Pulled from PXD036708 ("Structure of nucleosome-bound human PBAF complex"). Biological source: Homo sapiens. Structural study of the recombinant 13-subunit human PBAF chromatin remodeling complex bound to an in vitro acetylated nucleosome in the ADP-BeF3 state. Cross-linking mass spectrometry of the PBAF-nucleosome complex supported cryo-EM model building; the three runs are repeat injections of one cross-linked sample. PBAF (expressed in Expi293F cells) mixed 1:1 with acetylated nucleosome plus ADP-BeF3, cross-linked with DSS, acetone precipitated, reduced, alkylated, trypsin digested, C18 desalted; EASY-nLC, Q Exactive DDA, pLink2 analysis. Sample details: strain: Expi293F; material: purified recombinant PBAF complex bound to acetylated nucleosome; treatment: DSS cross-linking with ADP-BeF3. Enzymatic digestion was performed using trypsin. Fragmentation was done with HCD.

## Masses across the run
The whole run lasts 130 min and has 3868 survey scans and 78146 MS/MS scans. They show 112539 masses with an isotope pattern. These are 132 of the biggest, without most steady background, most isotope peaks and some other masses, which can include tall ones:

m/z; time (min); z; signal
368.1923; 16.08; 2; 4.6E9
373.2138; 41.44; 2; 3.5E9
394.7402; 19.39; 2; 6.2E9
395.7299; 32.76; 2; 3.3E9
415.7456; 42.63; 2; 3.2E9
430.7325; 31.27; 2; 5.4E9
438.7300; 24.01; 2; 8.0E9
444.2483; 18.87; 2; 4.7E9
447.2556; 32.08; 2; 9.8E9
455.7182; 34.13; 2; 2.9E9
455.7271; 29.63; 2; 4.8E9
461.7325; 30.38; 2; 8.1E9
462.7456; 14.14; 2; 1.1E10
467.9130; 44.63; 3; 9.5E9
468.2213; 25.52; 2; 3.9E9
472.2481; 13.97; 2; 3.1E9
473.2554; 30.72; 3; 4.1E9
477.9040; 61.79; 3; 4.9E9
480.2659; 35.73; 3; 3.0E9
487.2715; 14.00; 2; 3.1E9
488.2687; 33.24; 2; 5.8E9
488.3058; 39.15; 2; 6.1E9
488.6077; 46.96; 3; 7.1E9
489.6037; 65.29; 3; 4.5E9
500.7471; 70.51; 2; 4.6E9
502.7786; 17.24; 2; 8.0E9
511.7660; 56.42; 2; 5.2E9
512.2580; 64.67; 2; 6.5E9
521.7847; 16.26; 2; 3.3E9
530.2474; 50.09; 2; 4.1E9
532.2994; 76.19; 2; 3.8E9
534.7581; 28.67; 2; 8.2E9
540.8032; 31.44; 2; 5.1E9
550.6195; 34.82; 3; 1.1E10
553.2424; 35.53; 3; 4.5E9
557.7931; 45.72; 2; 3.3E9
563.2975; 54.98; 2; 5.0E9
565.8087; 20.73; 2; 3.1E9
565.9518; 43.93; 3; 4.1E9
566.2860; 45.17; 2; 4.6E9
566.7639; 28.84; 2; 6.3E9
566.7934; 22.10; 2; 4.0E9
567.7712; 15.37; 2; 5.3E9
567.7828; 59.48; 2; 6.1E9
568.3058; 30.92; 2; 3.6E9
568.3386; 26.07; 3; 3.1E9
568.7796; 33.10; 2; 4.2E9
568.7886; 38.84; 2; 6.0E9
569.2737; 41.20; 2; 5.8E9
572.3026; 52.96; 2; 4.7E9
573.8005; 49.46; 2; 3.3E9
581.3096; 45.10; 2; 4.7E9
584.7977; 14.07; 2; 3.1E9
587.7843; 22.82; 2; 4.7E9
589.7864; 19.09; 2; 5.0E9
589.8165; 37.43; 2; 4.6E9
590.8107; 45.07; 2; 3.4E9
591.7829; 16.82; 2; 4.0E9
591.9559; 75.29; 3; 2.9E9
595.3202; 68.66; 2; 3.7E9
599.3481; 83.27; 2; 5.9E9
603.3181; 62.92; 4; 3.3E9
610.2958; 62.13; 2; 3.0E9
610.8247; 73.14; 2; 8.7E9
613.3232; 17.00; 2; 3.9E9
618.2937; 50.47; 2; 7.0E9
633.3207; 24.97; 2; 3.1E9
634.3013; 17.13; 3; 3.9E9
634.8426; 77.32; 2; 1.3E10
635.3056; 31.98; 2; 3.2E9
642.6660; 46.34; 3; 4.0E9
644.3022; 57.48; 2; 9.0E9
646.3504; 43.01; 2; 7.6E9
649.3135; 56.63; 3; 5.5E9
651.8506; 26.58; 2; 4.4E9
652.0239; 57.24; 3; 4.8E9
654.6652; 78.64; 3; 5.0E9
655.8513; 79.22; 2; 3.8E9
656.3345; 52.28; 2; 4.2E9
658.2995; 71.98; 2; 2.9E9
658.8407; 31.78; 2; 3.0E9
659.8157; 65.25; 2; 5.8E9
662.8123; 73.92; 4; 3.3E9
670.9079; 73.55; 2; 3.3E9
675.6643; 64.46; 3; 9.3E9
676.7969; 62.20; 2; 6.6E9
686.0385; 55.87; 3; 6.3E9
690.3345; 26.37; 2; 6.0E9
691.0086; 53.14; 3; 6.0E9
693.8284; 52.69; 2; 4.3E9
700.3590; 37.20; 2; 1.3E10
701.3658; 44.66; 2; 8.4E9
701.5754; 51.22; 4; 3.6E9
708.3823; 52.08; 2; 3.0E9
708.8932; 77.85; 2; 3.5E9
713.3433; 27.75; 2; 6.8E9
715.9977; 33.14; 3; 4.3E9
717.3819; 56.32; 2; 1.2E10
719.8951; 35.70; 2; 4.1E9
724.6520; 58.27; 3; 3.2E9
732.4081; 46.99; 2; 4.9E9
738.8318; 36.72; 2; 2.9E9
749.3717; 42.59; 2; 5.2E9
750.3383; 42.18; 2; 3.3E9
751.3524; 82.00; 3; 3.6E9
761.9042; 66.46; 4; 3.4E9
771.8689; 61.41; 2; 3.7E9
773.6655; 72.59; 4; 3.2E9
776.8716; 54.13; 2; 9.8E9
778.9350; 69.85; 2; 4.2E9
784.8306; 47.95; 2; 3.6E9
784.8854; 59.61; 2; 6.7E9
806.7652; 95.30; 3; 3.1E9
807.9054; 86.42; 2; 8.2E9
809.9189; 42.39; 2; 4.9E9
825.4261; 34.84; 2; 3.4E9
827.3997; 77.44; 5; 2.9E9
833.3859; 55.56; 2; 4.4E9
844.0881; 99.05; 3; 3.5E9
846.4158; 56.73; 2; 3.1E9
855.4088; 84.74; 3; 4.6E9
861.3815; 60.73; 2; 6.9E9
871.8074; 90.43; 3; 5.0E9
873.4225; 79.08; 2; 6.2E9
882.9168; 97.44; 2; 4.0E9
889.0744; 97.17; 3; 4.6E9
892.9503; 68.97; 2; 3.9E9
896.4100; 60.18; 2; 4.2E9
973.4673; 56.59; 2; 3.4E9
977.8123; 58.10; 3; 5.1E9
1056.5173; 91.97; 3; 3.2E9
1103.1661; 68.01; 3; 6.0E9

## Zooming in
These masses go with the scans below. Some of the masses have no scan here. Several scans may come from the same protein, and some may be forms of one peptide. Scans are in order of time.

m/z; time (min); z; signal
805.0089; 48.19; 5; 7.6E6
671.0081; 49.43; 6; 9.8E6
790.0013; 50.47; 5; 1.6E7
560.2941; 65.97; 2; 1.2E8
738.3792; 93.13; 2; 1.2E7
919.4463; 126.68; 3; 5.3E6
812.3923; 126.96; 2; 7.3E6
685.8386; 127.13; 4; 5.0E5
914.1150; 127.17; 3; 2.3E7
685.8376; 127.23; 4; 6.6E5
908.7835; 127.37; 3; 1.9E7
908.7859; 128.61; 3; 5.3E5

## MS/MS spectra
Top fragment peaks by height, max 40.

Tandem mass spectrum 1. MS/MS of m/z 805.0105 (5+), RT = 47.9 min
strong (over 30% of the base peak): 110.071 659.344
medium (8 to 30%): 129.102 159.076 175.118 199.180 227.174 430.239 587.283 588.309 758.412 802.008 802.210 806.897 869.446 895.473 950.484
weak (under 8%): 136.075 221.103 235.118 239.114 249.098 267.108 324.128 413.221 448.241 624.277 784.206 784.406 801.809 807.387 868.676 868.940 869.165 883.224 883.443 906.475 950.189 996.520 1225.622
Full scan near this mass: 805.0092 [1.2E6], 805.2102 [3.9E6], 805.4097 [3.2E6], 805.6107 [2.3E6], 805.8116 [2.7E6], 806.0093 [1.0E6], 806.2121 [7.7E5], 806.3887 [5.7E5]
Interpretation: LIEH[+57.0215]PSSSHQMLSEIRPQAIEQVQTQTHVASAPASR
Probability correct: 15%
Not ruled out: LIEHPSSSH[+57.0215]QMLSEIRPQAIEQVQTQTHVASAPASR (15%); anything else (70%)
These differ only in where the modification sits.
From: AT-rich interactive domain-containing protein 2 (ARID2, Q68CP9), if the peptide is right
Explained peaks under the best match: 110.071 (immonium H); 159.076 (int. AS); 175.118 (y1); 199.180 (a2); 221.103 (int. TH-H2O); 227.174 (b2); 239.114 (int. TH); 324.128 (int. EH[+57.0215]); 430.239 (y4); 448.241 (y9++); 587.283 (b10++); 588.309 (y6); 659.344 (y7); 758.412 (y8); 895.473 (y9); 906.475 (y25+++); 996.520 (y10); 1225.622 (y12)

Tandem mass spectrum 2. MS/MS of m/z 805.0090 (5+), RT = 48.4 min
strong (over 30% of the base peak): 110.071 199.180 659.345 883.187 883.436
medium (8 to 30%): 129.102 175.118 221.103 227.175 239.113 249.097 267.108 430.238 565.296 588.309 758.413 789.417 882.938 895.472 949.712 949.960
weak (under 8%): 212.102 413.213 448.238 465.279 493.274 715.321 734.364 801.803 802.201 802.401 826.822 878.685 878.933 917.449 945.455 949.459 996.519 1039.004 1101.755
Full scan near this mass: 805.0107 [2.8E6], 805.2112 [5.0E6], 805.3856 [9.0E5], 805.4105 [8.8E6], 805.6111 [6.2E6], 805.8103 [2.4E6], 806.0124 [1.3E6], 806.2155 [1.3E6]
Interpretation: unassigned

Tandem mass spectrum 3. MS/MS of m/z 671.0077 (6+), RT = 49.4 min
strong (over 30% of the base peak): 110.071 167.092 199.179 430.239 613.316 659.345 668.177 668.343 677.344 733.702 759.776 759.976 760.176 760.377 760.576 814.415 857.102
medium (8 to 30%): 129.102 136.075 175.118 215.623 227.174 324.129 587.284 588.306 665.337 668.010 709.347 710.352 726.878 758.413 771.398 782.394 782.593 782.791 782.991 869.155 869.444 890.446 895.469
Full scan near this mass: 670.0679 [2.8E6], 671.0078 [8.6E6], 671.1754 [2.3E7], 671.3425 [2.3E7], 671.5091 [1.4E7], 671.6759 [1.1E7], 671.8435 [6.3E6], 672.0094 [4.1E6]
Interpretation: LIEH[+57.0215]PSSSHQMLSEIRPQAIEQVQTQTHVASAPASR
Probability correct: 15%
Not ruled out: [+57.0215]-LIEHPSSSHQMLSEIRPQAIEQVQTQTHVASAPASR (10%); LIEHPSSSH[+57.0215]QMLSEIRPQAIEQVQTQTHVASAPASR (10%); anything else (65%)
These differ only in where the modification sits.
From: AT-rich interactive domain-containing protein 2 (ARID2, Q68CP9), if the peptide is right
Explained peaks under the best match: 110.071 (immonium H); 175.118 (y1); 199.179 (a2); 215.623 (y4++); 227.174 (b2); 324.129 (int. EH[+57.0215]); 430.239 (y4); 587.284 (b10++); 588.306 (y6); 613.316 (y12++); 659.345 (y7); 668.010 (p-H2O^6); 668.177 (p-NH3^6); 668.343 (y13-H2O++); 677.344 (y13++); 709.347 (b12++); 726.878 (y14++); 733.702 (b19+++); 758.413 (y8); 771.398 (b20+++); 782.394 (y15-NH3++); 814.415 (b21+++); 857.102 (b22+++); 895.469 (y9)

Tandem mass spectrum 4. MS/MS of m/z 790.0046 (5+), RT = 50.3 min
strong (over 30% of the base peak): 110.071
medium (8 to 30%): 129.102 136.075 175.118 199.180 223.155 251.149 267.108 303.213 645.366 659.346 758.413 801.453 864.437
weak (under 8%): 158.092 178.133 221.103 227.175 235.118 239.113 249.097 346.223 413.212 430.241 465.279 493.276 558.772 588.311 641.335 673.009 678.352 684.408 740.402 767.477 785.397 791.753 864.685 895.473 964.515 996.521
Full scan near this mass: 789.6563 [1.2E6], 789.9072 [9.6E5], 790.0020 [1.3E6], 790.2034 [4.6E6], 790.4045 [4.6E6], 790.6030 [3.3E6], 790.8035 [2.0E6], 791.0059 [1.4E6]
Interpretation: LIEHPSSSHQMLSEIRPQAIEQVQT[-18.0106]QTHVASAPASR
Probability correct: 10%
Not ruled out: LIEHPSSSHQMLS[-18.0106]EIRPQAIEQVQTQTHVASAPASR (10%); LIEHPSSSHQMLSEIRPQAIE[-18.0106]QVQTQTHVASAPASR (5%); LIEHPSSSHQMLSE[-18.0106]IRPQAIEQVQTQTHVASAPASR (5%); anything else (70%)
These differ only in where the modification sits.
From: AT-rich interactive domain-containing protein 2 (ARID2, Q68CP9), if the peptide is right
Explained peaks under the best match: 110.071 (immonium H); 158.092 (y1-NH3); 175.118 (y1); 199.180 (a2); 221.103 (int. TH-H2O); 227.175 (b2); 235.118 (int. HP); 239.113 (int. TH); 249.097 (int. EH-H2O); 267.108 (int. EH); 413.212 (y4-NH3); 430.241 (y4); 465.279 (a4); 493.276 (b4); 558.772 (b10++); 588.311 (y6); 641.335 (y7-H2O); 659.346 (y7); 740.402 (y8-H2O); 758.413 (y8); 895.473 (y9); 996.521 (y10)

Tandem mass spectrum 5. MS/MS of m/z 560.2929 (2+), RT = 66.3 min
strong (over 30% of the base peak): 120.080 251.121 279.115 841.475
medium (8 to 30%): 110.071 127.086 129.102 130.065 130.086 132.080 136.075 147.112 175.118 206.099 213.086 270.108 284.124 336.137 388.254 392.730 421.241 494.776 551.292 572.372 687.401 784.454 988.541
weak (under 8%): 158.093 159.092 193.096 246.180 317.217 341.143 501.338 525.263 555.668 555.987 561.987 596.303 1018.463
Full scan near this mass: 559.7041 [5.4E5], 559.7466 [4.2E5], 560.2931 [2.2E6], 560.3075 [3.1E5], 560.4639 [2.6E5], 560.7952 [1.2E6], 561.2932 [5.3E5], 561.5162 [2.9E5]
Interpretation: MFGPDALAAVK
Probability correct: 99%
From: AT-rich interactive domain-containing protein 2 (ARID2, Q68CP9)
Explained peaks: 120.080 (immonium F); 129.102 (y1-H2O); 130.086 (y1-NH3); 147.112 (y1); 213.086 (int. PD); 246.180 (y2); 251.121 (a2); 270.108 (int. GPD); 279.115 (b2); 284.124 (int. PDA); 317.217 (y3); 336.137 (b3); 341.143 (int. GPDA); 388.254 (y4); 392.730 (y8++); 421.241 (y9++); 494.776 (y10++); 501.338 (y5); 551.292 (p-H2O++); 572.372 (y6); 687.401 (y7); 784.454 (y8); 841.475 (y9); 988.541 (y10)

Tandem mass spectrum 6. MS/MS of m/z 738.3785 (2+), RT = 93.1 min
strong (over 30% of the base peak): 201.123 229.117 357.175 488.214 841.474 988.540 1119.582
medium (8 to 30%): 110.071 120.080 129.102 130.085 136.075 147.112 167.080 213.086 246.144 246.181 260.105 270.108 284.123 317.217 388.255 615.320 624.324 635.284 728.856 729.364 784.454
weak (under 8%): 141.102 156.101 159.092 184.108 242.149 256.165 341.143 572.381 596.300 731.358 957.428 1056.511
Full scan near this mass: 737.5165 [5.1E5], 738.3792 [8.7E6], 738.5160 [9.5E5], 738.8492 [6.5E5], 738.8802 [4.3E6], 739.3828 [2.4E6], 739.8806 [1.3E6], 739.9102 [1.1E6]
Relative to scan 5, the neutral mass is about 356.17 Da heavier. The peaks in common include scan 5's y1, y2, y3, y4, y8, y9 and y10. Moved by the same mass: scan 5's b2 to 635.284 (b5 here).
Interpretation: DIQMFGPDALAAVK
Probability correct: 99%
From: AT-rich interactive domain-containing protein 2 (ARID2, Q68CP9)
Explained peaks: 120.080 (immonium F); 129.102 (y1-H2O); 130.085 (y1-NH3); 147.112 (y1); 201.123 (a2); 213.086 (int. PD); 229.117 (b2); 242.149 (int. IQ); 246.181 (y2); 256.165 (int. ALA); 260.105 (int. QM); 270.108 (int. GPD); 284.123 (int. PDA); 317.217 (y3); 341.143 (int. GPDA); 357.175 (b3); 388.255 (y4); 488.214 (b4); 615.320 (y12-H2O++); 624.324 (y12++); 635.284 (b5); 784.454 (y8); 841.474 (y9); 988.540 (y10); 1119.582 (y11)

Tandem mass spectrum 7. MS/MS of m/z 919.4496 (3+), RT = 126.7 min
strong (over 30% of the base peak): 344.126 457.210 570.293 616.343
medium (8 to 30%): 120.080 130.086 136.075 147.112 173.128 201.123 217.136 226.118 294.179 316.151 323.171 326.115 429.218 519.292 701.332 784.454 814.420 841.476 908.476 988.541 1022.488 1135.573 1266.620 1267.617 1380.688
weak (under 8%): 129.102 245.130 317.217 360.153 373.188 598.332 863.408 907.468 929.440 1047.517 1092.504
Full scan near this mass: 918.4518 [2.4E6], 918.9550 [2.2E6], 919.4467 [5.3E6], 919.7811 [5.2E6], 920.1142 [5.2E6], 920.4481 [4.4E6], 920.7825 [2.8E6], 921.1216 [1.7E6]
Relative to scan 6, the neutral mass is about 1280.58 Da heavier. The peaks in common include that scan's y1, y3, y8, y9 and y10.
Interpretation: SIDM[+15.9949]LVC[+57.0215]LVSMDIQM[+15.9949]FGPDALAAVK
Probability correct: 60%
Not ruled out: SIDMLVC[+57.0215]LVSM[+15.9949]DIQM[+15.9949]FGPDALAAVK (25%)
These differ only in where the modification sits.
From: AT-rich interactive domain-containing protein 2 (ARID2, Q68CP9)
Explained peaks under the best match: 120.080 (immonium F); 129.102 (y1-H2O); 130.086 (y1-NH3); 147.112 (y1); 173.128 (a2); 201.123 (b2); 316.151 (b3); 317.217 (y3); 373.188 (int. LVC[+57.0215]); 784.454 (y8); 841.476 (y9); 988.541 (y10); 1047.517 (b9); 1135.573 (y11)

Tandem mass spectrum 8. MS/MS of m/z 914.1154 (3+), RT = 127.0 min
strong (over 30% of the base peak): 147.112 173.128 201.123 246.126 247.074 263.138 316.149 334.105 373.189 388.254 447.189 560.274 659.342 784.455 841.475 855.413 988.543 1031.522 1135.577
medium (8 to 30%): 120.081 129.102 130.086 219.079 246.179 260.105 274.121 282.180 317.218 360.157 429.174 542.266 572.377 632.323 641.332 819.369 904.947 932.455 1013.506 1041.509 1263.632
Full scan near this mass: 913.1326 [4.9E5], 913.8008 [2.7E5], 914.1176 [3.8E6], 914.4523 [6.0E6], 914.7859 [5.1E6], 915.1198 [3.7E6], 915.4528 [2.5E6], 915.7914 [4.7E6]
Compared with scan 6, this peptide measures about 1264.58 Da heavier. Shared peaks include scan 6's y1, y2, y3, y4, y8, y9 and y10.
Interpretation: SIDMLVC[+57.0215]LVSMDIQM[+15.9949]FGPDALAAVK
Probability correct: 99%
From: AT-rich interactive domain-containing protein 2 (ARID2, Q68CP9)
Explained peaks: 120.081 (immonium F); 129.102 (y1-H2O); 130.086 (y1-NH3); 147.112 (y1); 173.128 (a2); 201.123 (b2); 219.079 (int. SM); 246.126 (int. C[+57.0215]L-CO); 246.179 (y2); 247.074 (int. DM); 260.105 (int. VC[+57.0215]); 274.121 (int. C[+57.0215]L); 316.149 (b3); 317.218 (y3); 334.105 (int. SMD); 360.157 (int. IDM); 373.189 (int. LVC[+57.0215]); 388.254 (y4); 429.174 (b4-H2O); 447.189 (b4); 542.266 (b5-H2O); 560.274 (b5); 572.377 (y6); 632.323 (y12++); 641.332 (b6-H2O); 659.342 (b6); 784.455 (y8); 819.369 (b7); 841.475 (y9); 855.413 (y16++); 904.947 (y17++); 932.455 (b8); 988.543 (y10); 1013.506 (b9-H2O); 1031.522 (b9); 1041.509 (y19++); 1135.577 (y11); 1263.632 (y12)

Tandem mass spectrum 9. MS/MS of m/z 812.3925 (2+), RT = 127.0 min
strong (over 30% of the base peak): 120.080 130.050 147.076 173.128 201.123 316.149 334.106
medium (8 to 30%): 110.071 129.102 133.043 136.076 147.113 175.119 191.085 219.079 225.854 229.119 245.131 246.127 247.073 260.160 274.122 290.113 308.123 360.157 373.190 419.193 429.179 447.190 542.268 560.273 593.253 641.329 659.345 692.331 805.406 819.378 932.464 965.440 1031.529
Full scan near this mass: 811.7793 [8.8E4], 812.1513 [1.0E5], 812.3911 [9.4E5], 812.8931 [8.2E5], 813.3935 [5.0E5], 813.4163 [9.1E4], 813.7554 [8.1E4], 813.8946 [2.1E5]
Against scan 8, the neutral mass is about 1116.55 Da lighter. Shared peaks include that scan's b2, b3, b4, b5, b6, b7, b8 and b9. Moved by the same mass: scan 8's y12 to 147.076 (y1 here).
Interpretation: SIDMLVC[+57.0215]LVSMDIQ
Probability correct: 99%
From: AT-rich interactive domain-containing protein 2 (ARID2, Q68CP9)
Explained peaks: 130.050 (y1-NH3); 133.043 (immonium C(cam)); 147.076 (y1); 173.128 (a2); 191.085 (int. SM-CO); 201.123 (b2); 219.079 (int. SM); 229.119 (int. ID); 245.131 (int. ML); 246.127 (int. C[+57.0215]L-CO); 247.073 (int. DM); 260.160 (y2); 274.122 (int. C[+57.0215]L); 316.149 (b3); 334.106 (int. SMD); 360.157 (int. IDM); 373.190 (int. LVC[+57.0215]); 419.193 (a4); 429.179 (b4-H2O); 447.190 (b4); 542.268 (b5-H2O); 560.273 (b5); 593.253 (y5); 641.329 (b6-H2O); 659.345 (b6); 692.331 (y6); 805.406 (y7); 819.378 (b7); 932.464 (b8); 965.440 (y8); 1031.529 (b9)

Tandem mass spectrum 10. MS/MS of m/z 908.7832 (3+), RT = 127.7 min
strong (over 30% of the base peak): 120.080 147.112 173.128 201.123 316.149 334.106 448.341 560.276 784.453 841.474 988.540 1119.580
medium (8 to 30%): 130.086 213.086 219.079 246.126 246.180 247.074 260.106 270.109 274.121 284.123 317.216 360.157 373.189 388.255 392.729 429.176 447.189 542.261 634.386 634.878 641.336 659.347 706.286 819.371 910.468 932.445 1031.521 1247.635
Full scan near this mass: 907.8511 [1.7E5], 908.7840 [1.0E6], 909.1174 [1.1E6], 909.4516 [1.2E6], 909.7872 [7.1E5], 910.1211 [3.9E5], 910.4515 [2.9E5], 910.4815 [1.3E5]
Against scan 8, the neutral mass is about 16.00 Da lighter. Shared peaks include scan 8's b9, y1, y2, y3, y4, y8, y9 and y10. Shifted by that mass: scan 8's y11 to 1119.580, y12 to 1247.635.
Interpretation: SIDMLVC[+57.0215]LVSMDIQMFGPDALAAVK
Probability correct: 99%
From: AT-rich interactive domain-containing protein 2 (ARID2, Q68CP9)
Explained peaks: 120.080 (immonium F); 130.086 (y1-NH3); 147.112 (y1); 173.128 (a2); 201.123 (b2); 213.086 (int. PD); 219.079 (int. SM); 246.126 (int. C[+57.0215]L-CO); 246.180 (y2); 247.074 (int. DM); 260.106 (int. VC[+57.0215]); 270.109 (int. GPD); 274.121 (int. C[+57.0215]L); 284.123 (int. PDA); 316.149 (b3); 317.216 (y3); 334.106 (int. SMD); 360.157 (int. IDM); 373.189 (int. LVC[+57.0215]); 388.255 (y4); 392.729 (y8++); 429.176 (b4-H2O); 447.189 (b4); 542.261 (b5-H2O); 560.276 (b5); 641.336 (b6-H2O); 659.347 (b6); 784.453 (y8); 819.371 (b7); 841.474 (y9); 932.445 (b8); 988.540 (y10); 1031.521 (b9); 1119.580 (y11); 1247.635 (y12)

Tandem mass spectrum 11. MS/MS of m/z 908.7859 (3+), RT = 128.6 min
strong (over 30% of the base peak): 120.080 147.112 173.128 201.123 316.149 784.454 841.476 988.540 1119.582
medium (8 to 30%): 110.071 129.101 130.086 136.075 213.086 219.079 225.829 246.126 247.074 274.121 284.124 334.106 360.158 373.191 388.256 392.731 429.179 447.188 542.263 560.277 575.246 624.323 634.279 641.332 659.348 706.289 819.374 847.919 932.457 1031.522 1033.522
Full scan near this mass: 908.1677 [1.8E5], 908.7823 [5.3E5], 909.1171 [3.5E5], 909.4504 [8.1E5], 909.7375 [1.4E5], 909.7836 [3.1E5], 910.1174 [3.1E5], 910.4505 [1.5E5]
Same precursor as scan 10. Recurring here: scan 10's b9, y1, y4, y8, y8++, y9, y10 and y11.
Interpretation: SIDMLVC[+57.0215]LVSMDIQMFGPDALAAVK
Probability correct: 99%
From: AT-rich interactive domain-containing protein 2 (ARID2, Q68CP9)
Explained peaks: 120.080 (immonium F); 129.101 (y1-H2O); 130.086 (y1-NH3); 147.112 (y1); 173.128 (a2); 201.123 (b2); 213.086 (int. PD); 219.079 (int. SM); 246.126 (int. C[+57.0215]L-CO); 247.074 (int. DM); 274.121 (int. C[+57.0215]L); 284.124 (int. PDA); 316.149 (b3); 334.106 (int. SMD); 360.158 (int. IDM); 373.191 (int. LVC[+57.0215]); 388.256 (y4); 392.731 (y8++); 429.179 (b4-H2O); 447.188 (b4); 542.263 (b5-H2O); 560.277 (b5); 624.323 (y12++); 641.332 (b6-H2O); 659.348 (b6); 784.454 (y8); 819.374 (b7); 841.476 (y9); 932.457 (b8); 988.540 (y10); 1031.522 (b9); 1033.522 (y19++); 1119.582 (y11)

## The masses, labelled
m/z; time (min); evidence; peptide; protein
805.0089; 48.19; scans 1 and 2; LIEH[+57.0215]PSSSHQMLSEIRPQAIEQVQTQTHVASAPASR (only a guess); ARID2, if the peptide is right
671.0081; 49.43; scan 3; LIEH[+57.0215]PSSSHQMLSEIRPQAIEQVQTQTHVASAPASR (only a guess); ARID2, if the peptide is right
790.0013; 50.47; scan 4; LIEHPSSSHQMLSEIRPQAIEQVQT[-18.0106]QTHVASAPASR (only a guess); ARID2, if the peptide is right
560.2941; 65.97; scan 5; MFGPDALAAVK; ARID2
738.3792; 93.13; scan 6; DIQMFGPDALAAVK; ARID2
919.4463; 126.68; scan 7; SIDM[+15.9949]LVC[+57.0215]LVSMDIQM[+15.9949]FGPDALAAVK (site uncertain); ARID2
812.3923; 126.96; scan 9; SIDMLVC[+57.0215]LVSMDIQ; ARID2
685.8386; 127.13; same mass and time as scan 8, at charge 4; SIDMLVC[+57.0215]LVSMDIQM[+15.9949]FGPDALAAVK; ARID2
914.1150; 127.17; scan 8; SIDMLVC[+57.0215]LVSMDIQM[+15.9949]FGPDALAAVK; ARID2
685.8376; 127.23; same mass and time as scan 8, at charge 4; SIDMLVC[+57.0215]LVSMDIQM[+15.9949]FGPDALAAVK; ARID2
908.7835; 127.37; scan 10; SIDMLVC[+57.0215]LVSMDIQMFGPDALAAVK; ARID2
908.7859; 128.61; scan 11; SIDMLVC[+57.0215]LVSMDIQMFGPDALAAVK; ARID2

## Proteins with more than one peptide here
- Scans 5, 6, 7, 8, 9, 10 and 11: 4 peptides of AT-rich interactive domain-containing protein 2 (ARID2, Q68CP9). These scans cover residues 442-466 of its 1835 residues. Scans 1, 3 and 4 may belong here too.